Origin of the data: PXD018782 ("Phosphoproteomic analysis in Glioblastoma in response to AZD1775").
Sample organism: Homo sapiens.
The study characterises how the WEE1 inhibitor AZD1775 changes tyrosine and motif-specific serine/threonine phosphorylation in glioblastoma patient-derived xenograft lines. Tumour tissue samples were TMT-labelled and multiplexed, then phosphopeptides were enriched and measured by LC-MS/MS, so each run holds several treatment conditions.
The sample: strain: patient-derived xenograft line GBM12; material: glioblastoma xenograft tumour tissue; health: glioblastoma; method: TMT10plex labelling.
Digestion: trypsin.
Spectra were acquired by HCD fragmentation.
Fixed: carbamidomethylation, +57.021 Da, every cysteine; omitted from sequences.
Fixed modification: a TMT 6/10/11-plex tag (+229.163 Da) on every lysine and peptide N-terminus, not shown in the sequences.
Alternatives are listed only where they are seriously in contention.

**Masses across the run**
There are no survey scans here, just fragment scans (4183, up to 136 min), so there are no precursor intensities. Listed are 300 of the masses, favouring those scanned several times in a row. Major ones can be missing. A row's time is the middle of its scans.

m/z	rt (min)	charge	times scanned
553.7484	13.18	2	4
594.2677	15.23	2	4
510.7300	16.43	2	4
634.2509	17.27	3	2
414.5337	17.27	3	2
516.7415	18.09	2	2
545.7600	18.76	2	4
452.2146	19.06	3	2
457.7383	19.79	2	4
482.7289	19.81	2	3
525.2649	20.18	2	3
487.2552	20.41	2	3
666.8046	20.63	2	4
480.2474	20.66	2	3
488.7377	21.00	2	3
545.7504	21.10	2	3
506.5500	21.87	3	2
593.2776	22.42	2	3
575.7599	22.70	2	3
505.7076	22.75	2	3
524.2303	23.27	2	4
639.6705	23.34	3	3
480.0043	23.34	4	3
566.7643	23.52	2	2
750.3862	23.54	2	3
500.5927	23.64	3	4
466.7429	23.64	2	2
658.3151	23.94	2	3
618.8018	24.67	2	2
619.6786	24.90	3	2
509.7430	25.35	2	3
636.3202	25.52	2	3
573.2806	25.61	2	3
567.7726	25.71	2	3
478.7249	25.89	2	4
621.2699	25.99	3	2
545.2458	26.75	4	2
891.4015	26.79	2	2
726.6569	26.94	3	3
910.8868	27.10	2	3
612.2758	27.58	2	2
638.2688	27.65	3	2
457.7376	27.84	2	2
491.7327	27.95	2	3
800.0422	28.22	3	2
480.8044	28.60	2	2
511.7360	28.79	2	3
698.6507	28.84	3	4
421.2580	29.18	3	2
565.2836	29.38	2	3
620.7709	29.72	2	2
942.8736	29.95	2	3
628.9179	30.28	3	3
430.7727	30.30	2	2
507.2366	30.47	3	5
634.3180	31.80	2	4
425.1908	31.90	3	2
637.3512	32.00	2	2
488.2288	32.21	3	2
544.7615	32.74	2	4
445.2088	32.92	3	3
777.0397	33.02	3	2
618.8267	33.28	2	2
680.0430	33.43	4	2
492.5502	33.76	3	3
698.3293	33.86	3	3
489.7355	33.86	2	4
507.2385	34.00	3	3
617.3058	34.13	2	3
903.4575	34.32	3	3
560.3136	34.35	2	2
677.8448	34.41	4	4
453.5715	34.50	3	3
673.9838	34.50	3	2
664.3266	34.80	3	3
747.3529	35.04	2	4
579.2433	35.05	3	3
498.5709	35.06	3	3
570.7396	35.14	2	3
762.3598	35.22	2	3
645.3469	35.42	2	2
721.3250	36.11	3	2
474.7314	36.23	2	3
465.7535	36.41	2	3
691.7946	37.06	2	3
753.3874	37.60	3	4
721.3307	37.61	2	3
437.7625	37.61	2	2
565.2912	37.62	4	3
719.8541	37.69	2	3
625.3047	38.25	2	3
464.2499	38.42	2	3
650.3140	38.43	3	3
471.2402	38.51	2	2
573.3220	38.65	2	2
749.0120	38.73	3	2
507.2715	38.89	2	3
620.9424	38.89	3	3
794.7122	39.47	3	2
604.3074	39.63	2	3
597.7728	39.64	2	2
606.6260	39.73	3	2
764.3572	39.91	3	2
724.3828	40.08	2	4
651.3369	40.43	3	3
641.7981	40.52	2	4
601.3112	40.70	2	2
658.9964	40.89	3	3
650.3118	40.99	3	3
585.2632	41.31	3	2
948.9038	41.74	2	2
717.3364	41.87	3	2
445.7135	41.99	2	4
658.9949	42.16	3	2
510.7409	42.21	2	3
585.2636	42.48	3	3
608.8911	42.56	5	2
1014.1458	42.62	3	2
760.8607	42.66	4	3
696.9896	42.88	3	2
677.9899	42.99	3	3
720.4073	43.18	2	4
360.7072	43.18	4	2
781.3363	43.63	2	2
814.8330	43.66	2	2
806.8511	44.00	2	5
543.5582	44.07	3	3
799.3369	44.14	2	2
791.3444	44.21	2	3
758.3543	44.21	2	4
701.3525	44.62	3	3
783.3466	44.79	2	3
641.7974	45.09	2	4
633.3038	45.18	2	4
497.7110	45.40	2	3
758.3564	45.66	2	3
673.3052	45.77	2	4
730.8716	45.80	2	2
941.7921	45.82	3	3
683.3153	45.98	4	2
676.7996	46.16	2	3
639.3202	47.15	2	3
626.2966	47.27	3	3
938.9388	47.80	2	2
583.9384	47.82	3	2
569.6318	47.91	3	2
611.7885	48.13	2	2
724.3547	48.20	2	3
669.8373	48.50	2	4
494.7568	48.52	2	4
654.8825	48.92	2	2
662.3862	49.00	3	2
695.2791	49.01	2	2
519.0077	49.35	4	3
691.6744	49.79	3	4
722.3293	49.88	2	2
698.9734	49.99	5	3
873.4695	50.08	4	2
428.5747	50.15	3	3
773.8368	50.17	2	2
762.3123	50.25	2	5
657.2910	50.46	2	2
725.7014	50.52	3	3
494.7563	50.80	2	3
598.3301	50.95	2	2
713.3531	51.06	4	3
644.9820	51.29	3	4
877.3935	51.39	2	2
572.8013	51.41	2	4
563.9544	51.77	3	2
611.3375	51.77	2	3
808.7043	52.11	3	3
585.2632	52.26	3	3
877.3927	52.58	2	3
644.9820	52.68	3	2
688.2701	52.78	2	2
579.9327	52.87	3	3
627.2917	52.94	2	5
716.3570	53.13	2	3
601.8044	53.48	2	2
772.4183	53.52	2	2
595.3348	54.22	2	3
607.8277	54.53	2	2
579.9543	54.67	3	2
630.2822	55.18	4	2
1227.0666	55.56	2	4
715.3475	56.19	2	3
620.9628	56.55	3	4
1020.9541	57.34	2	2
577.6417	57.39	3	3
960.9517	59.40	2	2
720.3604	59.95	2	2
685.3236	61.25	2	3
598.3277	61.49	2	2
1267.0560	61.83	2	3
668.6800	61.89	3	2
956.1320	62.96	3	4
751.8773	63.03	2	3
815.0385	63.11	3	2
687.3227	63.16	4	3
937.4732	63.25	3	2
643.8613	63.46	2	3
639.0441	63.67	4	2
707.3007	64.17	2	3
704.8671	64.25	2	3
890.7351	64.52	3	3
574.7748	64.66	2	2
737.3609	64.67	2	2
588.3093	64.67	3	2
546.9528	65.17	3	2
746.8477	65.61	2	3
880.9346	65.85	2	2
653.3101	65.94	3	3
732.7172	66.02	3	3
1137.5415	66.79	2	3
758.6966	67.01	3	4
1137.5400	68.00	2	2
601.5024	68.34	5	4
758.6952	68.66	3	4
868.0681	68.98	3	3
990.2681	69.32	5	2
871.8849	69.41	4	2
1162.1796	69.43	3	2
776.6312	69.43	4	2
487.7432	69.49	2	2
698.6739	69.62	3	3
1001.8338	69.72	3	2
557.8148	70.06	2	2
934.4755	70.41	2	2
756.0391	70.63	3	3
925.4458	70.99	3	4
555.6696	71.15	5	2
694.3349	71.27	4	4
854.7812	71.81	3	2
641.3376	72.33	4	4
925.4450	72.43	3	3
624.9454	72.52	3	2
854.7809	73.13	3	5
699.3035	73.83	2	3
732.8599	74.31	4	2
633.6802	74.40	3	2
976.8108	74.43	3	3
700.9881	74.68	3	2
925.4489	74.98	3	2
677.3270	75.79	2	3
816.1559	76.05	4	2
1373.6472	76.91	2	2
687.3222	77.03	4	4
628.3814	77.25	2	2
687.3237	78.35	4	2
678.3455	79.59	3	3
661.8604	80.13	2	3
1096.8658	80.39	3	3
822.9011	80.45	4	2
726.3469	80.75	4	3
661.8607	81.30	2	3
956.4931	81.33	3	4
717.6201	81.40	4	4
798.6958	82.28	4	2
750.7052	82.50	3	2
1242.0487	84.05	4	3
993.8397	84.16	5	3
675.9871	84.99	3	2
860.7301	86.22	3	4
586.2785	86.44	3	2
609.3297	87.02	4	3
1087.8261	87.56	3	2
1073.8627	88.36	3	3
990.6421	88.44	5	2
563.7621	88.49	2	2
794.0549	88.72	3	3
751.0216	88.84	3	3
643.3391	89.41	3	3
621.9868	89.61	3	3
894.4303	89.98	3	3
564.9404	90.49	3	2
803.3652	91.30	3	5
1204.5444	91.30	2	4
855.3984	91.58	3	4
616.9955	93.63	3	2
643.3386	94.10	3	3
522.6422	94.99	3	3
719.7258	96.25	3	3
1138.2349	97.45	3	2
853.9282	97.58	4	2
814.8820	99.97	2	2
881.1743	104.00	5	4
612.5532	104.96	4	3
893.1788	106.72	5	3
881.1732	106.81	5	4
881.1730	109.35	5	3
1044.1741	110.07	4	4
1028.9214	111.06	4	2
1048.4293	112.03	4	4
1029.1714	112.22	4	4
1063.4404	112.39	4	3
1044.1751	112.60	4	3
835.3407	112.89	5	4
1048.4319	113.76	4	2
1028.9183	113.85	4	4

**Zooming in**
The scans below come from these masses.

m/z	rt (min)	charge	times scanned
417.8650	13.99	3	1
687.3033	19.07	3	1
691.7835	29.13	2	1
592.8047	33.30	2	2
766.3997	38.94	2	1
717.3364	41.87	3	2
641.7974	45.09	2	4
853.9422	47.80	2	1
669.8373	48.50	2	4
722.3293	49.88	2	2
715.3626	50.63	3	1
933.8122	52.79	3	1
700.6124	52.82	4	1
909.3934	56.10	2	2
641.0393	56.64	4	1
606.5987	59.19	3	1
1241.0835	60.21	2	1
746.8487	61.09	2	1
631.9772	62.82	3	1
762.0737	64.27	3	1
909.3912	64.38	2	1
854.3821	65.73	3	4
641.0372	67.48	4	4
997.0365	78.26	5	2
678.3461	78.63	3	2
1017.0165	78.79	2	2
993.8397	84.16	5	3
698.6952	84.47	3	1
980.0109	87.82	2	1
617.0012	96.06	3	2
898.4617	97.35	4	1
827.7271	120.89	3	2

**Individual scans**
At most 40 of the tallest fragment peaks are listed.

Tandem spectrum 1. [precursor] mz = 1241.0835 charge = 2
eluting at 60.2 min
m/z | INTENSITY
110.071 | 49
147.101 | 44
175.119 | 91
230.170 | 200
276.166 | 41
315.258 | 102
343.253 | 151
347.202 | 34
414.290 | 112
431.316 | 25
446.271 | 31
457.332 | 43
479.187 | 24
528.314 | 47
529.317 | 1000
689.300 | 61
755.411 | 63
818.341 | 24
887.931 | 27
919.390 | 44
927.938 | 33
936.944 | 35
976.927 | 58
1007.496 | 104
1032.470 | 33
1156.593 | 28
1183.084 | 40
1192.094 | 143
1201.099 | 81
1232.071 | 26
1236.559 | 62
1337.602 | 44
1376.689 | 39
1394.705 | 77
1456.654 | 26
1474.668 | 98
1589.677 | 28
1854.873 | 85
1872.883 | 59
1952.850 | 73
Assigned peaks:
175.119 y1 +R
276.166 y2 +T
347.202 y3 +A
446.271 y4 +V
689.300 y5 +Y[Phospho]
818.341 y6 +E
919.390 y7 +T
1032.470 y8 +L
1236.559 y10 +GF
1337.602 y11 +T
1474.668 y12 +H
1952.850 y16
976.927 y16++
343.253 b1 +I
414.290 b2 +A
529.317 b3 +D
755.411 b5 +PE
1007.496 b7 +HD
1456.654 y12-H2O
887.931 b14-H2O++
315.258 a1
1192.094 p-H3PO4++
1232.071 p-H2O++
479.187 int. DPEH
110.071 Imm-H
230.170 whole tag
Peptide: IADPEHDHTGFLTEY[Phospho]VATR [0.98]

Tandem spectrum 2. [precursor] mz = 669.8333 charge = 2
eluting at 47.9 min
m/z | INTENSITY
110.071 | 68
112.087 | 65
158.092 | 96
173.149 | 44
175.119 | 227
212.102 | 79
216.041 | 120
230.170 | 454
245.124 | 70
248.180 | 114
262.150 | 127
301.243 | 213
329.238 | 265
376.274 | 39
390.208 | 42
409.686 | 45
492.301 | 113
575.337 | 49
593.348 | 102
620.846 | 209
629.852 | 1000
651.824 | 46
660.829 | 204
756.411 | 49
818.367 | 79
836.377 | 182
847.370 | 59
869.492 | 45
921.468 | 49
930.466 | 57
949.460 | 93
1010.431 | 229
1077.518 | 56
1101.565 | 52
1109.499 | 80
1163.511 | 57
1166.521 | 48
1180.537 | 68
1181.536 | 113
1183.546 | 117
Assigned peaks:
175.119 y1 +R
262.150 y2 +S
390.208 y3 +Q
847.370 y6 +TY[Phospho]I
1010.431 y7 +Y
329.238 b1 +V
492.301 b2 +Y
593.348 b3 +T
836.377 b4 +Y[Phospho]
949.460 b5 +I
1077.518 b6 +Q
158.092 y1-NH3
245.124 y2-NH3
575.337 b3-H2O
818.367 b4-H2O
301.243 a1
921.468 a5
620.846 p-H3PO4++
660.829 p-H2O++
112.087 Imm-R-NH3
216.041 Imm-Y(ph)
230.170 whole tag
Peptide: VYTY[Phospho]IQSR [0.99]

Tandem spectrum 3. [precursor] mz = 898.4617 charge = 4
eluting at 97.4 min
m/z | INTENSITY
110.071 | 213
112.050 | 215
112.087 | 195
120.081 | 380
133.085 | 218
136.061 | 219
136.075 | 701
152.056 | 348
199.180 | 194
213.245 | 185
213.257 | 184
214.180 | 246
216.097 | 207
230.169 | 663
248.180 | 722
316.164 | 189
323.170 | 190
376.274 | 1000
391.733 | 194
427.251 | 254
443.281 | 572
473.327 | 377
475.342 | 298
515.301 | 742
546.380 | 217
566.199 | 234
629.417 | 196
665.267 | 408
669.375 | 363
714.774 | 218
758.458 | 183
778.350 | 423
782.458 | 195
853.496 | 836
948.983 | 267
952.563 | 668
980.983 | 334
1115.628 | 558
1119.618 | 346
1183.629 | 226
Assigned peaks:
376.274 y1 +K
475.342 y2 +V
546.380 y3 +A
1183.629 y8
980.983 y14++
443.281 b2 +NV
669.375 b4 +PE
782.458 b5 +I
853.496 b6 +A
952.563 b7 +V
1115.628 b8 +Y
629.417 y4-CH4SO
758.458 y5-CH4SO
1119.618 y8-CH4SO
948.983 y14-CH4SO++
316.164 int. PAF
323.170 int. PPQ
566.199 int. PPQY[Phospho]
665.267 int. PPQY[Phospho]V
778.350 int. PPQY[Phospho]VL
120.081 Imm-F
136.075 Imm-Y
230.169 whole tag
Peptide: NVPEIAVYPAFEAPPQY[Phospho]VLPTYEM[Oxidation]AVK [0.75]; or NVPEIAVYPAFEAPPQYVLPTY[Phospho]EM[Oxidation]AVK [0.10]

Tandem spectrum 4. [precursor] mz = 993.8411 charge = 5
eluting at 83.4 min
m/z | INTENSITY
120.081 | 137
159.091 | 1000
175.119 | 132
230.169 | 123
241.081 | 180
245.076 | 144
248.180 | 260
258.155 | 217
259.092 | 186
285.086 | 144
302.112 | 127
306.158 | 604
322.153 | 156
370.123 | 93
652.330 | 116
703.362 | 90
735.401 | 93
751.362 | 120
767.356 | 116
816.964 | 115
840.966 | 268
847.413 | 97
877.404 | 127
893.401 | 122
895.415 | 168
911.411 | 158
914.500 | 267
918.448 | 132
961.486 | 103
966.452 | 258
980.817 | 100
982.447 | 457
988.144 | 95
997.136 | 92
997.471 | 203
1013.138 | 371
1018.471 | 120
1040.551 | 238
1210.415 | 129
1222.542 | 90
Assigned peaks:
175.119 y1 +R
306.158 y2 +M
1040.551 y10
840.966 y14++
914.500 y15++ +F
1013.138 y24+++
652.330 b4
767.356 b5 +D
911.411 b7 +GS
982.447 b8 +A
703.362 b5-CH4SO
847.413 b7-CH4SO
893.401 b7-H2O
918.448 b8-CH4SO
241.081 int. EE-H2O
245.076 int. DE
259.092 int. EE
302.112 int. WD
120.081 Imm-F
159.091 Imm-W
230.169 whole tag
Peptide: M[Oxidation]AGFDGSAWDEEEEEPPDHQYY[Phospho]NDFPGKEPPLGGVVDMR [0.45]; or M[Oxidation]AGFDGSAWDEEEEEPPDHQY[Phospho]YNDFPGKEPPLGGVVDMR [0.45]

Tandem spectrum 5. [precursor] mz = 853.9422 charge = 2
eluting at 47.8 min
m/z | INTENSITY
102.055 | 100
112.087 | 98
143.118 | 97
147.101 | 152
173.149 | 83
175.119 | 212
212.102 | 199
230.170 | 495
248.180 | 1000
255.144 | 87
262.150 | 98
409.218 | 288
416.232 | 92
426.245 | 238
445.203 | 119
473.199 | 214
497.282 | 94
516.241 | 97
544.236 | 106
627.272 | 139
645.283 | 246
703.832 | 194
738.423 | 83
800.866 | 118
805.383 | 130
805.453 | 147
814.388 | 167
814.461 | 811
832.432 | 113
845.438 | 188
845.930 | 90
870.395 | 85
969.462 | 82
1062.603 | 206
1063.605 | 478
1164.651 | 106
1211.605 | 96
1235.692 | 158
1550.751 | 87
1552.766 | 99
Assigned peaks:
175.119 y1 +R
426.245 y4 +PGP
497.282 y5 +A
738.423 y7 +IQ
1062.603 y10 +PQV
473.199 b1 +Y[Phospho]
544.236 b2 +A
645.283 b3 +T
870.395 b5 +PQ
969.462 b6 +V
255.144 y2-NH3
409.218 y4-NH3
627.272 b3-H2O
445.203 a1
516.241 a2
112.087 Imm-R-NH3
230.170 whole tag
Peptide: Y[Phospho]ATPQVIQAPGPR [0.99]

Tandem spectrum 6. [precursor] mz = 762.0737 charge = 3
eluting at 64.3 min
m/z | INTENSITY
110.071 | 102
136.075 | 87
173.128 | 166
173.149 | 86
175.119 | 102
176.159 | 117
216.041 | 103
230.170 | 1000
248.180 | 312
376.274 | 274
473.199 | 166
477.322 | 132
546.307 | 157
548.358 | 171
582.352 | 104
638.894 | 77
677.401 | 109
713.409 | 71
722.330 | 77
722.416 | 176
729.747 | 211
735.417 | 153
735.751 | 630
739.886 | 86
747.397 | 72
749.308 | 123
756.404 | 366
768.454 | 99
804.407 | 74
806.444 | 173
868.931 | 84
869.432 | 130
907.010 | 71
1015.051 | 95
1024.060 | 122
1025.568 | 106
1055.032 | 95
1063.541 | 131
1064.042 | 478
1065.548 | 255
Assigned peaks:
376.274 y1 +K
477.322 y2 +T
548.358 y3 +A
677.401 y4 +E
806.444 y5 +E
582.352 y6++ +K
638.894 y7++ +L
768.454 y10++ +TSA
473.199 b1 +Y[Phospho]
749.308 b3 +FE
739.886 b8++
804.407 b9++ +E
868.931 b10++ +E
756.404 p-NH3+++
136.075 Imm-Y
216.041 Imm-Y(ph)
230.170 whole tag
869.432 b10++ isotope
Peptide: Y[Phospho]FETSALKEEATK [0.99]

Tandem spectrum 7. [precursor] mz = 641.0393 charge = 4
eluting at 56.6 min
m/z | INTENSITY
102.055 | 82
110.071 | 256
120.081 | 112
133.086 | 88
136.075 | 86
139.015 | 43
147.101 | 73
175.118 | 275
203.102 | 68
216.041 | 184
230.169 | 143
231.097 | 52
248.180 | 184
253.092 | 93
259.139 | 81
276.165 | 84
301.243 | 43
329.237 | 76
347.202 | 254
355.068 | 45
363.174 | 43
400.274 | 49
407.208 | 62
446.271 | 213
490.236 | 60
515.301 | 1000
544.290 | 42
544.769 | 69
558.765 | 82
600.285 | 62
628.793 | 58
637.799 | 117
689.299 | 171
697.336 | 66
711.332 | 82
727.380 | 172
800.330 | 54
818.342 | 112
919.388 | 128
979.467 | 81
Compared with scan 1, the neutral mass is about 79.98 Da heavier. Shared peaks include scan 1's y1, y2, y3, y4, y5, y6 and y7.
Assigned peaks:
175.118 y1 +R
276.165 y2 +T
347.202 y3 +A
446.271 y4 +V
689.299 y5 +Y[Phospho]
818.342 y6 +E
919.388 y7 +T
259.139 y2-NH3
800.330 y6-H2O
102.055 Imm-E
110.071 Imm-H
120.081 Imm-F
136.075 Imm-Y
216.041 Imm-Y(ph)
230.169 whole tag
Peptide: IADPEHDHT[Phospho]GFLTEY[Phospho]VATR [0.85]

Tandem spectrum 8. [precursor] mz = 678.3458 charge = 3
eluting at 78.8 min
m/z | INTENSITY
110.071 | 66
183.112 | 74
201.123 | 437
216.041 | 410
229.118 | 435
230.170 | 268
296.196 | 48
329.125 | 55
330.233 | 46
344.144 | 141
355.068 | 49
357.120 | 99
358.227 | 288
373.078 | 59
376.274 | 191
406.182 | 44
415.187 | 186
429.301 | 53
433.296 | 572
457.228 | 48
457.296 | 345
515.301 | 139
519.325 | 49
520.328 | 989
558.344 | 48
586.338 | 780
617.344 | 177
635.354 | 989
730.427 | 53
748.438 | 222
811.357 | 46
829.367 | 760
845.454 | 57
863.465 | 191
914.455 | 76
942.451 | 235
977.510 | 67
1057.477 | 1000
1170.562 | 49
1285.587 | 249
Assigned peaks:
376.274 y1 +K
433.296 y2 +G
520.328 y3 +S
635.354 y4 +D
748.438 y5 +L
863.465 y6 +D
358.227 b1 +Q
457.296 b2 +V
586.338 b3 +E
829.367 b4 +Y[Phospho]
942.451 b5 +L
1057.477 b6 +D
1170.562 b7 +L
1285.587 b8 +D
617.344 y4-H2O
730.427 y5-H2O
845.454 y6-H2O
811.357 b4-H2O
330.233 a1
429.301 a2
558.344 a3
914.455 a5
201.123 int. VE-CO
229.118 int. VE
329.125 int. Y[Phospho]L-CO
344.144 int. DLD
355.068 int. EY[Phospho]-H2O
357.120 int. Y[Phospho]L
373.078 int. EY[Phospho]
457.228 int. LDLD
216.041 Imm-Y(ph)
230.170 whole tag
Peptide: QVEY[Phospho]LDLDLDSGK [0.99]

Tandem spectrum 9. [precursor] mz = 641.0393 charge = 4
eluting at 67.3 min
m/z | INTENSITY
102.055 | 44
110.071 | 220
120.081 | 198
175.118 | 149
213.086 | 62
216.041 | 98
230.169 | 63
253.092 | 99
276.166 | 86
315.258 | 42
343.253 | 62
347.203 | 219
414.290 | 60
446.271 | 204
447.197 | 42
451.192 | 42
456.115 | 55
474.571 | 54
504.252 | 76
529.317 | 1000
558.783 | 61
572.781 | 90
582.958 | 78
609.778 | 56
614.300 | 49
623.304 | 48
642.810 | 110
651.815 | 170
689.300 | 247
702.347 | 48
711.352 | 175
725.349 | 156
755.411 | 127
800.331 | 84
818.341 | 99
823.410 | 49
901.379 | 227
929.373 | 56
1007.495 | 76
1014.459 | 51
The same precursor as scan 7, but 11 min later. A modification may sit on another residue here, which would move the fragments between the two sites. The peaks in common include scan 7's y1, y2, y3, y4, y5 and y6.
Assigned peaks:
175.118 y1 +R
276.166 y2 +T
347.203 y3 +A
446.271 y4 +V
689.300 y5 +Y[Phospho]
818.341 y6 +E
343.253 b1 +I
414.290 b2 +A
529.317 b3 +D
755.411 b5 +PE
1007.495 b7 +HD
504.252 b7++
572.781 b8++ +H
623.304 b9++ +T
651.815 b10++ +G
725.349 b11++ +F
800.331 y6-H2O
901.379 y7-H3PO4
451.192 y7-H3PO4++
1014.459 y8-H3PO4
609.778 y10-H3PO4++
614.300 b9-H2O++
642.810 b10-H2O++
823.410 b13-H3PO4++
315.258 a1
213.086 int. DP
253.092 int. HD
102.055 Imm-E
110.071 Imm-H
120.081 Imm-F
216.041 Imm-Y(ph)
230.169 whole tag
Peptide: IADPEHDHTGFLT[Phospho]EY[Phospho]VATR [0.99]

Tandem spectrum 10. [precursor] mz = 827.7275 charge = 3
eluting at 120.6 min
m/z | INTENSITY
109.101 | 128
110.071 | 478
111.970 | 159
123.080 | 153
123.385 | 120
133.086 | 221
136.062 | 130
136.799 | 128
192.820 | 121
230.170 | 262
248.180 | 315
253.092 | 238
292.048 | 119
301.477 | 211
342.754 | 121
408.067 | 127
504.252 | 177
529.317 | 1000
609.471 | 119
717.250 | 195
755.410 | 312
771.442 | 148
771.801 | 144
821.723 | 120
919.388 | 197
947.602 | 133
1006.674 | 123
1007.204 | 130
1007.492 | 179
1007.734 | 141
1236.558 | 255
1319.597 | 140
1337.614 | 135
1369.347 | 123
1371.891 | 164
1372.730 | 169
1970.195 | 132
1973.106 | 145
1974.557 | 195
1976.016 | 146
The same neutral mass as scan 1, in a different charge state, but 60 min later. Shared peaks include that scan's b3, b5, b7, y7, y10 and y11.
Assigned peaks:
919.388 y7
1236.558 y10 +GFL
1337.614 y11 +T
529.317 b3 +IAD
755.410 b5 +PE
1007.492 b7 +HD
504.252 b7++
1319.597 y11-H2O
821.723 p-H2O+++
110.071 Imm-H
230.170 whole tag
Peptide: IADPEHDHTGFLTEY[Phospho]VATR [0.90]

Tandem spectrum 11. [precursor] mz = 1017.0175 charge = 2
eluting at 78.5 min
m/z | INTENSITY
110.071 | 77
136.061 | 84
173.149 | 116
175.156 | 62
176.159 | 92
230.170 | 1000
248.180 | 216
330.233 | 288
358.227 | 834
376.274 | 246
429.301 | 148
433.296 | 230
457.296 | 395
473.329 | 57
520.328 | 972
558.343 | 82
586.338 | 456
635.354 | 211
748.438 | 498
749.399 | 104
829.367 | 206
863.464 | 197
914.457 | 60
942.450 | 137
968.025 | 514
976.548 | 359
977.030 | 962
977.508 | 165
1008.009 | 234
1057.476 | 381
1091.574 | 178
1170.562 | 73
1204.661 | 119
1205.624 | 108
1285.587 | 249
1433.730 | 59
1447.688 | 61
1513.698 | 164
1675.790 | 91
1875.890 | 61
The same neutral mass as scan 8, in a different charge state and at about the same time. Shared peaks include scan 8's b7, b8, y1, y2, y3, y4, y5 and y6.
Assigned peaks:
376.274 y1 +K
433.296 y2 +G
520.328 y3 +S
635.354 y4 +D
748.438 y5 +L
863.464 y6 +D
976.548 y7 +L
1091.574 y8 +D
1204.661 y9 +L
1447.688 y10 +Y[Phospho]
1675.790 y12 +VE
358.227 b1 +Q
457.296 b2 +V
586.338 b3 +E
829.367 b4 +Y[Phospho]
942.450 b5 +L
1057.476 b6 +D
1170.562 b7 +L
1285.587 b8 +D
1513.698 b10 +LD
330.233 a1
429.301 a2
558.343 a3
914.457 a5
968.025 p-H3PO4++
1008.009 p-H2O++
230.170 whole tag
Peptide: QVEY[Phospho]LDLDLDSGK [0.99]

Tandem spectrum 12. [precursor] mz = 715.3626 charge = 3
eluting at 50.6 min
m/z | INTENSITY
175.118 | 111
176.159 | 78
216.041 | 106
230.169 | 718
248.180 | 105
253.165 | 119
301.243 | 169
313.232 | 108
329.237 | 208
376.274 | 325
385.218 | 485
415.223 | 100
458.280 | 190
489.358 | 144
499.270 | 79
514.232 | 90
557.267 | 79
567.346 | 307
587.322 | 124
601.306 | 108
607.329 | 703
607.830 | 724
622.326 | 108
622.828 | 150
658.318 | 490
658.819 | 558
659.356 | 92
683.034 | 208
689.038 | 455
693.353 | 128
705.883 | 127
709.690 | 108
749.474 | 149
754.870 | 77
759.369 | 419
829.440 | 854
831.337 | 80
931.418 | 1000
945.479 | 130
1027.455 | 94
Assigned peaks:
376.274 y1 +K
489.358 y2 +L
829.440 y4 +PY[Phospho]
415.223 y4++
607.329 y7++ +IRD
693.353 y9++ +GD
329.237 b1 +V
458.280 b2 +E
587.322 b3 +E
759.369 b5 +GD
931.418 b7 +GD
658.318 b10++ +IRD
301.243 a1
709.690 p-NH3+++
385.218 int. DIR
216.041 Imm-Y(ph)
230.169 whole tag
607.830 y7++ isotope
658.819 b10++ isotope
Peptide: VEEGDGDIRDPY[Phospho]LK [0.99]

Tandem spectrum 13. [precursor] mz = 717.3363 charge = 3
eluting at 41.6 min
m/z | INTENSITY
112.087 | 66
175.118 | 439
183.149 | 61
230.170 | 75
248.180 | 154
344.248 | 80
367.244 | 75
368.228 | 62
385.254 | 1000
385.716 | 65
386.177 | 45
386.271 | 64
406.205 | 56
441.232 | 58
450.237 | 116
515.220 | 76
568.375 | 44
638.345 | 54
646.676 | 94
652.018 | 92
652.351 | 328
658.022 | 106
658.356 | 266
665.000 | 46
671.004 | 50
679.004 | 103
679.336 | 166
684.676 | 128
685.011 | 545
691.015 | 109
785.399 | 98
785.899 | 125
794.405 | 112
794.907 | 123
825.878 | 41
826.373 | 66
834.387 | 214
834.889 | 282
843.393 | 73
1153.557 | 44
Assigned peaks:
175.118 y1 +R
385.254 y3 +PI
385.716 y6++ +NRD
450.237 y7++ +E
386.271 b1 +R
367.244 y3-H2O
368.228 y3-NH3
441.232 y7-H2O++
568.375 b3-H3PO4
406.205 b4-H3PO4++
1153.557 b7-H3PO4
834.387 b11-H3PO4++
684.676 p-H3PO4+++
386.177 int. NRD
515.220 int. DENR
112.087 Imm-R-NH3
230.170 whole tag
834.889 b11-H3PO4++ isotope
Peptide: RIS[Phospho]Y[Phospho]VQDENRDPIR [0.99]

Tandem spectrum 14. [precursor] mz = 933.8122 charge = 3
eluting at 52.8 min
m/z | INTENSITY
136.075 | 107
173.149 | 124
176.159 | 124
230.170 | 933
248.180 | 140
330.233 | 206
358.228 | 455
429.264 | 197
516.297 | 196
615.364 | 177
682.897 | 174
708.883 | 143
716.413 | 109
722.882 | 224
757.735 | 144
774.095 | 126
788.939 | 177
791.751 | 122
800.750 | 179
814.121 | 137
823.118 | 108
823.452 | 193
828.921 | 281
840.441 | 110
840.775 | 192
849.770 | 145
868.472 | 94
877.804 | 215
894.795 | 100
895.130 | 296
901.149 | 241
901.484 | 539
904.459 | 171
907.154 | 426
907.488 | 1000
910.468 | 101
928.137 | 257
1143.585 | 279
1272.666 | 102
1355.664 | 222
Assigned peaks:
1143.585 y7
1355.664 y9 +PD
358.228 b1 +Q
429.264 b2 +A
516.297 b3 +S
615.364 b4 +V
716.413 b5 +T
722.882 b8++ +Y[Phospho]QK
828.921 b10++ +PD
330.233 a1
901.149 p-H3PO4+++
928.137 p-NH3+++
136.075 Imm-Y
230.170 whole tag
901.484 p-H3PO4+++ isotope
Peptide: QASVTY[Phospho]QKPDKQEEFYA [0.90]

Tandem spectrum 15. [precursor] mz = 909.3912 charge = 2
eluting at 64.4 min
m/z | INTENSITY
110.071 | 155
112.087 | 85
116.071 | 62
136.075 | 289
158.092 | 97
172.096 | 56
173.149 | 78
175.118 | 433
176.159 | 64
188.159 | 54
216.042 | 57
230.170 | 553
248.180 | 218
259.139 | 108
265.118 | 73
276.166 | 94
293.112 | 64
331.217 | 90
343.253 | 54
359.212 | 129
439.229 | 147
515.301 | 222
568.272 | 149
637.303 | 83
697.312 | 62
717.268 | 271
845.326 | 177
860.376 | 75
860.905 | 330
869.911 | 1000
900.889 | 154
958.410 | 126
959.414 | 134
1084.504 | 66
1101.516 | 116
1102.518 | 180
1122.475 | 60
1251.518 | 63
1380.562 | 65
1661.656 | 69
Assigned peaks:
175.118 y1 +R
276.166 y2 +T
439.229 y3 +Y
568.272 y4 +E
697.312 y5 +E
860.376 y6 +Y
1101.516 y8 +QL
359.212 b1 +E
717.268 b3 +Y[Phospho]D
845.326 b4 +Q
958.410 b5 +L
158.092 y1-NH3
259.139 y2-NH3
331.217 a1
265.118 int. YT
293.112 int. YE
112.087 Imm-R-NH3
136.075 Imm-Y
216.042 Imm-Y(ph)
230.170 whole tag
959.414 b5 isotope
Peptide: EY[Phospho]DQLYEEYTR [0.99]

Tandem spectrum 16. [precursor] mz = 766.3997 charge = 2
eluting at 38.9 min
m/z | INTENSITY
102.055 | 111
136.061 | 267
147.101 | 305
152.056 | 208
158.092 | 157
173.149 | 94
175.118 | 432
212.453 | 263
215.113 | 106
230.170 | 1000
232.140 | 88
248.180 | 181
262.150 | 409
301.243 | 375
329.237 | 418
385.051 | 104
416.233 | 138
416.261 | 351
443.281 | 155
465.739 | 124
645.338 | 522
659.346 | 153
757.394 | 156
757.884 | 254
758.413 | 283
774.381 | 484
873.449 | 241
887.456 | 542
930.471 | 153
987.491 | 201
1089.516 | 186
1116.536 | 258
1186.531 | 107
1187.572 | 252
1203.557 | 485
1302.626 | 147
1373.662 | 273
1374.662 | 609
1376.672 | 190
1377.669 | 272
Assigned peaks:
175.118 y1 +R
232.140 y2 +G
1116.536 y10
1203.557 y11 +S
329.237 b1 +V
158.092 y1-NH3
215.113 y2-NH3
1186.531 y11-NH3
301.243 a1
757.394 p-H2O++
757.884 p-NH3++
230.170 whole tag
Peptide: VSNMFNLHAGGR [0.90]

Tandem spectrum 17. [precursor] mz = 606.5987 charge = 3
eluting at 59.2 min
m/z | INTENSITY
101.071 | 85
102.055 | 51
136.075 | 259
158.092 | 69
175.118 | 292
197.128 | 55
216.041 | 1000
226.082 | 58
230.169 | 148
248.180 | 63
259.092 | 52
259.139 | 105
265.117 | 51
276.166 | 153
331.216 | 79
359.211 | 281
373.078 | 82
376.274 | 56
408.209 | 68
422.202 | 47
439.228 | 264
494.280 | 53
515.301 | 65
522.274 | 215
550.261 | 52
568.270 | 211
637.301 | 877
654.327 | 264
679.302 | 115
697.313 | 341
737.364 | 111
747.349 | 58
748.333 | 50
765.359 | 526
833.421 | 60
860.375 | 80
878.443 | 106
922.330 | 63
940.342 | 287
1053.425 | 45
Same neutral mass as scan 15, in a different charge state, but 5 min earlier. A modification may sit on another residue here, which would move the fragments between the two sites. Shared peaks include scan 15's b1, y1, y2, y3, y4 and y5.
Assigned peaks:
175.118 y1 +R
276.166 y2 +T
439.228 y3 +Y
568.270 y4 +E
697.313 y5 +E
940.342 y6 +Y[Phospho]
1053.425 y7 +L
359.211 b1 +E
522.274 b2 +Y
637.301 b3 +D
765.359 b4 +Q
878.443 b5 +L
158.092 y1-NH3
259.139 y2-NH3
422.202 y3-NH3
550.261 y4-H2O
679.302 y5-H2O
922.330 y6-H2O
747.349 b4-H2O
748.333 b4-NH3
331.216 a1
494.280 a2
737.364 a4
259.092 int. EE
265.117 int. YT
373.078 int. Y[Phospho]E
101.071 Imm-Q
102.055 Imm-E
136.075 Imm-Y
216.041 Imm-Y(ph)
230.169 whole tag
Peptide: EYDQLY[Phospho]EEYTR [0.99]

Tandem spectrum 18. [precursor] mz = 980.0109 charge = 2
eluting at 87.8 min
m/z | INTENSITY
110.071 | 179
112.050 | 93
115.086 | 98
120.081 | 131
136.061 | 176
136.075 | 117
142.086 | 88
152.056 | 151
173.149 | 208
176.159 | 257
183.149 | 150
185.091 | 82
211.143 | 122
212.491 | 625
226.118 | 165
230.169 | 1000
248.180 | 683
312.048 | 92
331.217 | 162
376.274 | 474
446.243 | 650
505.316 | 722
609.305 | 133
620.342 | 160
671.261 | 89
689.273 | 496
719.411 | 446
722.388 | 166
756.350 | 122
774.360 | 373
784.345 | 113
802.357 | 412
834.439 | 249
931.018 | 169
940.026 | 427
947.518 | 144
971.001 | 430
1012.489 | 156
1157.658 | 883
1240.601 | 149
Assigned peaks:
376.274 y1 +K
505.316 y2 +E
620.342 y3 +D
719.411 y4 +V
834.439 y5 +D
947.518 y6 +L
1157.658 y8 +PL
331.217 b1 +T
446.243 b2 +D
689.273 b3 +Y[Phospho]
802.357 b4 +I
1012.489 b6 +PL
1240.601 b8 +LD
671.261 b3-H2O
784.345 b4-H2O
774.360 a4
931.018 p-H3PO4++
971.001 p-H2O++
183.149 int. IP-CO
211.143 int. IP
136.075 Imm-Y
230.169 whole tag
Peptide: TDY[Phospho]IPLLDVDEK [0.99]

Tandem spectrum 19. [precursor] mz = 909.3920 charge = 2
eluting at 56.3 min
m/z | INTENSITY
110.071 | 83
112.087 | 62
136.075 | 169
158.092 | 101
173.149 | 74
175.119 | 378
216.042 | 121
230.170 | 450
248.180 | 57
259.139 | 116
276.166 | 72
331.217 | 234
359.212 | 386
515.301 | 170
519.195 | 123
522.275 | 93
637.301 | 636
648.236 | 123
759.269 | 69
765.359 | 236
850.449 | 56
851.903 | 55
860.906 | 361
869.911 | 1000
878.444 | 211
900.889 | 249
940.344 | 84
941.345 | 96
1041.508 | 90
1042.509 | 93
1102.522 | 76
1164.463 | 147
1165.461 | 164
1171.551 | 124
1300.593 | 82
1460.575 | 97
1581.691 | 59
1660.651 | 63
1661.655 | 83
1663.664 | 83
Same precursor as scan 15, but 8 min earlier. A modification may sit on another residue here, which would move the fragments between the two sites. Recurring here: that scan's b1, y1 and y2.
Assigned peaks:
175.119 y1 +R
276.166 y2 +T
519.195 y3 +Y[Phospho]
648.236 y4 +E
940.344 y6 +YE
359.212 b1 +E
522.275 b2 +Y
637.301 b3 +D
765.359 b4 +Q
878.444 b5 +L
1041.508 b6 +Y
158.092 y1-NH3
259.139 y2-NH3
759.269 y5-H2O
1164.463 y8-NH3
331.217 a1
850.449 a5
112.087 Imm-R-NH3
136.075 Imm-Y
216.042 Imm-Y(ph)
230.170 whole tag
941.345 y6 isotope
1042.509 b6 isotope
1165.461 y8-NH3 isotope
Peptide: EYDQLYEEY[Phospho]TR [0.99]

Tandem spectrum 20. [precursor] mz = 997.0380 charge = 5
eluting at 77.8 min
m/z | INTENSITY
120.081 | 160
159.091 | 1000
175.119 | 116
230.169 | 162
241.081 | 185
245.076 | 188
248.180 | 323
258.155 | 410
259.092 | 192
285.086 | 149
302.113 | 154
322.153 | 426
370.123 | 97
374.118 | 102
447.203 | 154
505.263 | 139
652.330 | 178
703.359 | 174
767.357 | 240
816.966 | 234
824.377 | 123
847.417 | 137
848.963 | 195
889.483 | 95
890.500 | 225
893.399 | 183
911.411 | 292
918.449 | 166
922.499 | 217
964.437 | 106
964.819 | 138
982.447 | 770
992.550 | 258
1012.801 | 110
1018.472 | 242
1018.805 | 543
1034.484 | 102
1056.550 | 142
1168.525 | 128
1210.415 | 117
Assigned peaks:
175.119 y1 +R
322.153 y2 +M[Oxidation]
1056.550 y10
848.963 y14++
922.499 y15++ +F
1018.472 y24+++
505.263 b3 +M[Oxidation]AG
652.330 b4 +F
767.357 b5 +D
824.377 b6 +G
911.411 b7 +S
982.447 b8 +A
1168.525 b9 +W
258.155 y2-CH4SO
992.550 y10-CH4SO
816.966 y14-CH4SO++
890.500 y15-CH4SO++
703.359 b5-CH4SO
847.417 b7-CH4SO
893.399 b7-H2O
918.449 b8-CH4SO
964.437 b8-H2O
241.081 int. EE-H2O
245.076 int. DE
259.092 int. EE
302.113 int. WD
374.118 int. DEE
120.081 Imm-F
159.091 Imm-W
230.169 whole tag
1018.805 y24+++ isotope
Peptide: M[Oxidation]AGFDGSAWDEEEEEPPDHQYY[Phospho]NDFPGKEPPLGGVVDM[Oxidation]R [0.45]; or M[Oxidation]AGFDGSAWDEEEEEPPDHQY[Phospho]YNDFPGKEPPLGGVVDM[Oxidation]R [0.45]

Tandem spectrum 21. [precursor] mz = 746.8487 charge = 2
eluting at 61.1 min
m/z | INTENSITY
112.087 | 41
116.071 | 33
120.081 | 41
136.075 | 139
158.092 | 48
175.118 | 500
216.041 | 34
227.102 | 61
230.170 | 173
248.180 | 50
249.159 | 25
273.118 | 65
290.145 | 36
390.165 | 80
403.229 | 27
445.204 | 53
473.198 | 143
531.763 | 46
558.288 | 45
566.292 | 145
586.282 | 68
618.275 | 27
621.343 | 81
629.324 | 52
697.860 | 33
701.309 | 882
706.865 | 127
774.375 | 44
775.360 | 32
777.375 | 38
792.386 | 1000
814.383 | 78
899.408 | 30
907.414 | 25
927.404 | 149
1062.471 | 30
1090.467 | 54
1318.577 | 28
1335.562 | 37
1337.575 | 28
Assigned peaks:
175.118 y1 +R
290.145 y2 +D
403.229 y3 +I
566.292 y4 +Y
792.386 y6 +PE
907.414 y7 +D
473.198 b1 +Y[Phospho]
586.282 b2 +L
701.309 b3 +D
927.404 b5 +PE
1090.467 b6 +Y
1318.577 b8 +ID
158.092 y1-NH3
273.118 y2-NH3
774.375 y6-H2O
775.360 y6-NH3
445.204 a1
558.288 a2
899.408 a5
1062.471 a6
697.860 p-H3PO4++
227.102 int. PE
390.165 int. PEY
618.275 int. PEYID
112.087 Imm-R-NH3
136.075 Imm-Y
216.041 Imm-Y(ph)
230.170 whole tag
Peptide: Y[Phospho]LDPEYIDR [0.99]

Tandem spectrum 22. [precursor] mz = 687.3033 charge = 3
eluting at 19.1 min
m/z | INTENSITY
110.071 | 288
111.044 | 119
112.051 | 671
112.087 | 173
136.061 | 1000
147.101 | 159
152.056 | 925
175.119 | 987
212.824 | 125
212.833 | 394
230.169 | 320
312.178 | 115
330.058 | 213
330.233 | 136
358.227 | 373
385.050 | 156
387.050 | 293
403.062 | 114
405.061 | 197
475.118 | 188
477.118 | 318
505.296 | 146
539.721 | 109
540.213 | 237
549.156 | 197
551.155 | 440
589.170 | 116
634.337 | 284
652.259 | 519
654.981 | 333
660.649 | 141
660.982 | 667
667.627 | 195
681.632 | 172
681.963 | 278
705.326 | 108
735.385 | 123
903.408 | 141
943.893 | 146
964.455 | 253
Assigned peaks:
175.119 y1 +R
312.178 y2 +H
652.259 y4 +PY[Phospho]
358.227 b1 +Q
505.296 b2 +F
634.337 b3 +E
735.385 b4 +T
964.455 b6 +ND
540.213 y7-NH3++
330.233 a1
681.632 p-NH3+++
110.071 Imm-H
112.087 Imm-R-NH3
230.169 whole tag
681.963 p-NH3+++ isotope
Peptide: QFETNDQCRPY[Phospho]HR [0.99]

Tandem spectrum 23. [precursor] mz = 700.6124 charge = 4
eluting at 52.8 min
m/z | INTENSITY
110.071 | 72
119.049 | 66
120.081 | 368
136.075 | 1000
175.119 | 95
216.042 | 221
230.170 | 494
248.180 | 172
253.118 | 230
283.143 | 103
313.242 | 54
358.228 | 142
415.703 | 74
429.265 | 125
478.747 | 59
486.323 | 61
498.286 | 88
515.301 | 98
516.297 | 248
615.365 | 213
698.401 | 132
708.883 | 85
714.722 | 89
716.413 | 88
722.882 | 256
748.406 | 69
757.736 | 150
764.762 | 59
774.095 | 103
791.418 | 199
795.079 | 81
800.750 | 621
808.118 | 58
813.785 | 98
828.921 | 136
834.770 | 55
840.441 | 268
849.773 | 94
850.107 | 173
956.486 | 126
Same neutral mass as scan 14, at another charge and at about the same time. The peaks in common include that scan's b1, b2, b3, b4, b5, b8++ and b10++.
Assigned peaks:
253.118 y2 +YA
358.228 b1 +Q
429.265 b2 +A
516.297 b3 +S
615.365 b4 +V
716.413 b5 +T
722.882 b8++ +Y[Phospho]QK
828.921 b10++ +PD
714.722 b12+++ +KQ
757.736 b13+++ +E
800.750 b14+++ +E
849.773 b15+++ +F
498.286 b3-H2O
698.401 b5-H2O
486.323 int. QK
956.486 int. PDKQEE
120.081 Imm-F
136.075 Imm-Y
216.042 Imm-Y(ph)
230.170 whole tag
850.107 b15+++ isotope
Peptide: QASVTY[Phospho]QKPDKQEEFYA [0.99]

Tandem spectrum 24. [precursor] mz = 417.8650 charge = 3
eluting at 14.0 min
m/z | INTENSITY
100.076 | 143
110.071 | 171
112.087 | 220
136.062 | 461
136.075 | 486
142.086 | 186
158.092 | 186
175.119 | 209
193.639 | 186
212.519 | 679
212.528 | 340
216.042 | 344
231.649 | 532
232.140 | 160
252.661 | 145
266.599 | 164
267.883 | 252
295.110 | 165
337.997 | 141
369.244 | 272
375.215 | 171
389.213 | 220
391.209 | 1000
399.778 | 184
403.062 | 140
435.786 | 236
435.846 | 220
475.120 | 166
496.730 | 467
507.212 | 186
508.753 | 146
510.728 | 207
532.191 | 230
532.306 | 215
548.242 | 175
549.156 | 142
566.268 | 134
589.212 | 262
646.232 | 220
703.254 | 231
Assigned peaks:
175.119 y1 +R
232.140 y2 +G
532.191 y4 +GY[Phospho]
266.599 y4++
589.212 y5 +G
295.110 y5++
646.232 y6 +G
703.254 y7 +G
193.639 b1++ +R
389.213 b6++
510.728 b7++ +Y[Phospho]
158.092 y1-NH3
532.306 b2-NH3
112.087 Imm-R-NH3
136.075 Imm-Y
216.042 Imm-Y(ph)
Peptide: RYGGGGY[Phospho]GR [0.99]

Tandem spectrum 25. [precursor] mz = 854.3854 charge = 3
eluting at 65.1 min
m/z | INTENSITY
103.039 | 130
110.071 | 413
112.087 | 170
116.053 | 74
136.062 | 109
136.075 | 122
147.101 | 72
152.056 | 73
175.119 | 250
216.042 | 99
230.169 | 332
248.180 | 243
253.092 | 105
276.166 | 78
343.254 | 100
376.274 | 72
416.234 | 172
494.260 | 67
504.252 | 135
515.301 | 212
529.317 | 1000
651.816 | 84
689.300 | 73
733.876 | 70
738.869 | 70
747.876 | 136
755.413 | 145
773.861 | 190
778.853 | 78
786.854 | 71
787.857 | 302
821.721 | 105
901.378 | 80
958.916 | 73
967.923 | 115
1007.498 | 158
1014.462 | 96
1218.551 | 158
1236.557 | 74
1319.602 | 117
The same neutral mass as scan 7, in a different charge state, but 8 min later. A modification may sit on another residue here, which would move the fragments between the two sites. Shared peaks include that scan's y1, y2 and y5.
Assigned peaks:
175.119 y1 +R
276.166 y2 +T
689.300 y5 +Y[Phospho]VA
343.254 b1 +I
529.317 b3 +AD
755.413 b5 +PE
1007.498 b7 +HD
504.252 b7++
651.816 b10++ +HTG
901.378 y7-H3PO4
1014.462 y8-H3PO4
1218.551 y10-H3PO4
1319.602 y11-H3PO4
967.923 y16-H3PO4++
821.721 p-H3PO4+++
253.092 int. HD
110.071 Imm-H
112.087 Imm-R-NH3
136.075 Imm-Y
216.042 Imm-Y(ph)
230.169 whole tag
Peptide: IADPEHDHTGFLT[Phospho]EY[Phospho]VATR [0.98]

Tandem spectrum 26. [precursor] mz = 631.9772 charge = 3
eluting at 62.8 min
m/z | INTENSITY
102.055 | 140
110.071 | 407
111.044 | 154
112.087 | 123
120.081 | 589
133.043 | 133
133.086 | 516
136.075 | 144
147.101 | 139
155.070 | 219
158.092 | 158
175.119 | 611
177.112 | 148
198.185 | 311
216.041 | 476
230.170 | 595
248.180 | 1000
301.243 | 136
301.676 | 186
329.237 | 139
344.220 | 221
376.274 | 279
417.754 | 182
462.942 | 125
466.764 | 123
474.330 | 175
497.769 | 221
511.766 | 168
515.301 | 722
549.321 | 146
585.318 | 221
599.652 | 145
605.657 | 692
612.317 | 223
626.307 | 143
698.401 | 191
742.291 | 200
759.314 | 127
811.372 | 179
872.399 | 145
Assigned peaks:
175.119 y1 +R
759.314 y5
872.399 y6 +I
301.676 b3++ +RES
511.766 b6++ +IFC
158.092 y1-NH3
742.291 y5-NH3
585.318 b3-NH3
698.401 b4-NH3
626.307 p-NH3+++
102.055 Imm-E
112.087 Imm-R-NH3
120.081 Imm-F
133.043 Imm-C(cam)
136.075 Imm-Y
216.041 Imm-Y(ph)
230.170 whole tag
Peptide: RESIFCIQY[Phospho]NVR [0.90]

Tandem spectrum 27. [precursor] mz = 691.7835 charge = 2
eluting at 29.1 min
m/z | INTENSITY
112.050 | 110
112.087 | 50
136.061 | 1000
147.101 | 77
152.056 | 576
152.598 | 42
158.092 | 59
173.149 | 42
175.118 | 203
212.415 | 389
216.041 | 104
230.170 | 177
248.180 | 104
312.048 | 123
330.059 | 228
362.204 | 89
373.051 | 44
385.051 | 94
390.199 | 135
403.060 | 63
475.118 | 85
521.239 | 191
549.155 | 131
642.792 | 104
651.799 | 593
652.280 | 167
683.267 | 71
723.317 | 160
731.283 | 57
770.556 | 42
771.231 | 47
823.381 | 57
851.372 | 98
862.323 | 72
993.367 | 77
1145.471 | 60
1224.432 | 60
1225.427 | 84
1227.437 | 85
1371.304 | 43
Assigned peaks:
175.118 y1 +R
731.283 y5
862.323 y6 +M
993.367 y7 +M
390.199 b1 +C
521.239 b2 +M
652.280 b3 +M
723.317 b4 +A
851.372 b5 +Q
158.092 y1-NH3
362.204 a1
823.381 a5
642.792 p-H3PO4++
683.267 p-NH3++
112.087 Imm-R-NH3
216.041 Imm-Y(ph)
230.170 whole tag
Peptide: CMMAQY[Phospho]NR [0.99]

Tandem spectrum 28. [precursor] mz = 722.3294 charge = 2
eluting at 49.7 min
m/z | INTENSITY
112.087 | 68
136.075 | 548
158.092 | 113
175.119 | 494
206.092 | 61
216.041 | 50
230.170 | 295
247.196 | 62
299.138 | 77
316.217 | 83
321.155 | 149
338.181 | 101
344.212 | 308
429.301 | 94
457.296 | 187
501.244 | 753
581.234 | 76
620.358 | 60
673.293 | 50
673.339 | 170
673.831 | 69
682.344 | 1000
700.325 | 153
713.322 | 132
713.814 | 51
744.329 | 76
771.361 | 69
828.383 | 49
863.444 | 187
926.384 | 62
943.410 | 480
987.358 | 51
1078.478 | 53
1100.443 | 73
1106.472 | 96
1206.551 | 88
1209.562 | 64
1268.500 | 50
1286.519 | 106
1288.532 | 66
Assigned peaks:
175.119 y1 +R
338.181 y2 +Y
501.244 y3 +Y
673.293 y5 +GD
744.329 y6 +A
987.358 y7 +Y[Phospho]
1100.443 y8 +L
344.212 b1 +N
457.296 b2 +L
700.325 b3 +Y[Phospho]
771.361 b4 +A
828.383 b5 +G
943.410 b6 +D
1106.472 b7 +Y
158.092 y1-NH3
321.155 y2-NH3
926.384 b6-NH3
316.217 a1
429.301 a2
1078.478 a7
673.339 p-H3PO4++
713.322 p-H2O++
713.814 p-NH3++
112.087 Imm-R-NH3
136.075 Imm-Y
216.041 Imm-Y(ph)
230.170 whole tag
Peptide: NLY[Phospho]AGDYYR [0.99]

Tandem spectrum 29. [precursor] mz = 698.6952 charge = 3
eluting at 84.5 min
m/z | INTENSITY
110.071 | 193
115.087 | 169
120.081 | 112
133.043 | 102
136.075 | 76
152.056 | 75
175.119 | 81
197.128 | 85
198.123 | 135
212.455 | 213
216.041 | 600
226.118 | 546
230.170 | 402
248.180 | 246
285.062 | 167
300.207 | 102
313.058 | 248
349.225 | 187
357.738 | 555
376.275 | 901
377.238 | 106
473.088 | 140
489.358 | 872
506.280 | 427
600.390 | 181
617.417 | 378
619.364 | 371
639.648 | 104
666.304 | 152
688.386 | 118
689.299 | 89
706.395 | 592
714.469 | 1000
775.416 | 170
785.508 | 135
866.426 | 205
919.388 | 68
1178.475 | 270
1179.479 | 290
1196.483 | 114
Assigned peaks:
376.275 y1 +K
489.358 y2 +I
617.417 y3 +Q
714.469 y4 +P
357.738 y4++
785.508 y5 +A
377.238 b1 +F
506.280 b2 +E
619.364 b3 +L
706.395 b4 +S
866.426 b5 +C
1196.483 b7 +Y[Phospho]S
600.390 y3-NH3
349.225 y4-NH3++
688.386 b4-H2O
1178.475 b7-H2O
198.123 int. PQ-CO
226.118 int. PQ
120.081 Imm-F
133.043 Imm-C(cam)
136.075 Imm-Y
216.041 Imm-Y(ph)
230.170 whole tag
1179.479 b7-H2O isotope
Peptide: FELSCY[Phospho]SLAPQIK [0.98]

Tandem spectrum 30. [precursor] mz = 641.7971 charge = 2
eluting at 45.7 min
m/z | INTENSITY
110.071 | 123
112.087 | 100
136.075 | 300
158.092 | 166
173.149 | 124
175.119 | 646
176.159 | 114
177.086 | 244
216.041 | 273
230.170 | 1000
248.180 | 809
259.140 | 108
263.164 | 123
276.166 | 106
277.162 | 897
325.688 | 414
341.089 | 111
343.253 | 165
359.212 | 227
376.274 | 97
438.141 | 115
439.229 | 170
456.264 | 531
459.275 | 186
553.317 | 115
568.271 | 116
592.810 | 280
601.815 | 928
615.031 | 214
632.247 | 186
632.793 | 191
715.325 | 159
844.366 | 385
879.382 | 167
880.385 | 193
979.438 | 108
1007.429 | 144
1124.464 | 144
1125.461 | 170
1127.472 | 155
Relative to scan 15, the neutral mass is about 535.19 Da lighter. Shared peaks include scan 15's y1, y2, y3 and y4.
Assigned peaks:
175.119 y1 +R
276.166 y2 +T
439.229 y3 +Y
568.271 y4 +E
343.253 b1 +L
715.325 b3 +Y[Phospho]E
844.366 b4 +E
1007.429 b5 +Y
158.092 y1-NH3
259.140 y2-NH3
979.438 a5
592.810 p-H3PO4++
632.793 p-H2O++
112.087 Imm-R-NH3
136.075 Imm-Y
216.041 Imm-Y(ph)
230.170 whole tag
Peptide: LY[Phospho]EEYTR [0.99]

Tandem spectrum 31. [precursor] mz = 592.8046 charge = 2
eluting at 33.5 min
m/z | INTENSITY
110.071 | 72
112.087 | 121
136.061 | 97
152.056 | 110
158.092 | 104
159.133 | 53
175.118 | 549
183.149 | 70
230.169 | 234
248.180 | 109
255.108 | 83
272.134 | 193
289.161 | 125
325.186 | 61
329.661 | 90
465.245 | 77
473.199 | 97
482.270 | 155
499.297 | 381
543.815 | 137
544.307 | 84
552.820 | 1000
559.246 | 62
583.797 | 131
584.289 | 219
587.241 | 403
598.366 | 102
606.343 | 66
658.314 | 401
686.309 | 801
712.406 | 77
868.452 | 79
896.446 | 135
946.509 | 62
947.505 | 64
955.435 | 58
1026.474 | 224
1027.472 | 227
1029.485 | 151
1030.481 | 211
Assigned peaks:
175.118 y1 +R
289.161 y2 +N
499.297 y4 +PL
598.366 y5 +V
712.406 y6 +N
473.199 b1 +Y[Phospho]
587.241 b2 +N
686.309 b3 +V
896.446 b5 +PL
158.092 y1-NH3
272.134 y2-NH3
482.270 y4-NH3
559.246 a2
658.314 a3
868.452 a5
543.815 p-H3PO4++
583.797 p-H2O++
584.289 p-NH3++
325.186 int. PLN
112.087 Imm-R-NH3
230.169 whole tag
Peptide: Y[Phospho]NVPLNR [0.99]

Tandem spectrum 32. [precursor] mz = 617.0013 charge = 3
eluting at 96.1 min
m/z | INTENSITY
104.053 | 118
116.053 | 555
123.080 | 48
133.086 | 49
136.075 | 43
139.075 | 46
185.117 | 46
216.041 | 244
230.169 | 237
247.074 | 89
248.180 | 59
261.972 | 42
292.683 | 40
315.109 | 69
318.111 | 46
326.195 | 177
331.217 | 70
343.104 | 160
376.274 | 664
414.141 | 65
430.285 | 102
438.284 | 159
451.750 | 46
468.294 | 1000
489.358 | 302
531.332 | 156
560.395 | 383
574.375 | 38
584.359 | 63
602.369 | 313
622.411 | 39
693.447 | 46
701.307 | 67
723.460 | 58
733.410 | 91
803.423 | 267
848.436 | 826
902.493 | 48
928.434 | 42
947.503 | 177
Assigned peaks:
376.274 y1 +K
489.358 y2 +L
560.395 y3 +A
803.423 y4 +Y[Phospho]
902.493 y5 +V
451.750 y5++
331.217 b1 +T
430.285 b2 +V
531.332 b3 +T
602.369 b4 +A
733.410 b5 +M
848.436 b6 +D
947.503 b7 +V
584.359 b4-H2O
574.375 a4
247.074 int. MD
315.109 int. VY[Phospho]-CO
318.111 int. AMD
343.104 int. VY[Phospho]
414.141 int. VY[Phospho]A
104.053 Imm-M
136.075 Imm-Y
216.041 Imm-Y(ph)
230.169 whole tag
Peptide: TVTAMDVVY[Phospho]ALK [0.99]

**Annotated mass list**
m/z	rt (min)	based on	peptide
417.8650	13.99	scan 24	RYGGGGY[Phospho]GR
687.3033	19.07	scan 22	QFETNDQCRPY[Phospho]HR
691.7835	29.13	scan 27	CMMAQY[Phospho]NR
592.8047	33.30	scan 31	Y[Phospho]NVPLNR
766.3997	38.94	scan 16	VSNMFNLHAGGR
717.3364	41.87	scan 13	RIS[Phospho]Y[Phospho]VQDENRDPIR
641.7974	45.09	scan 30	LY[Phospho]EEYTR
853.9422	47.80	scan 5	Y[Phospho]ATPQVIQAPGPR
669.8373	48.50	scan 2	VYTY[Phospho]IQSR
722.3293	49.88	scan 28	NLY[Phospho]AGDYYR
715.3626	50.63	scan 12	VEEGDGDIRDPY[Phospho]LK
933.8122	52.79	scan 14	QASVTY[Phospho]QKPDKQEEFYA
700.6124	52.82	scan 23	QASVTY[Phospho]QKPDKQEEFYA
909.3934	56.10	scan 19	EYDQLYEEY[Phospho]TR
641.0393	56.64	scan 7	IADPEHDHT[Phospho]GFLTEY[Phospho]VATR
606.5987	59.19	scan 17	EYDQLY[Phospho]EEYTR
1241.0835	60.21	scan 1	IADPEHDHTGFLTEY[Phospho]VATR
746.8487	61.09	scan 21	Y[Phospho]LDPEYIDR
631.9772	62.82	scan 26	RESIFCIQY[Phospho]NVR
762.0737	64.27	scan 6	Y[Phospho]FETSALKEEATK
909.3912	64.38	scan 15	EY[Phospho]DQLYEEYTR
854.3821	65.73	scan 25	IADPEHDHTGFLT[Phospho]EY[Phospho]VATR
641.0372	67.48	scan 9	IADPEHDHTGFLT[Phospho]EY[Phospho]VATR
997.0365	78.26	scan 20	M[Oxidation]AGFDGSAWDEEEEEPPDHQYY[Phospho]NDFPGKEPPLGGVVDM[Oxidation]R (site uncertain)
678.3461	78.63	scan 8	QVEY[Phospho]LDLDLDSGK
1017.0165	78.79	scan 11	QVEY[Phospho]LDLDLDSGK
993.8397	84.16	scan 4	M[Oxidation]AGFDGSAWDEEEEEPPDHQYY[Phospho]NDFPGKEPPLGGVVDMR (site uncertain)
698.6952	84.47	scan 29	FELSCY[Phospho]SLAPQIK
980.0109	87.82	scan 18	TDY[Phospho]IPLLDVDEK
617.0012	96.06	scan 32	TVTAMDVVY[Phospho]ALK
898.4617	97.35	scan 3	NVPEIAVYPAFEAPPQY[Phospho]VLPTYEM[Oxidation]AVK (site uncertain)
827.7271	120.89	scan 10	IADPEHDHTGFLTEY[Phospho]VATR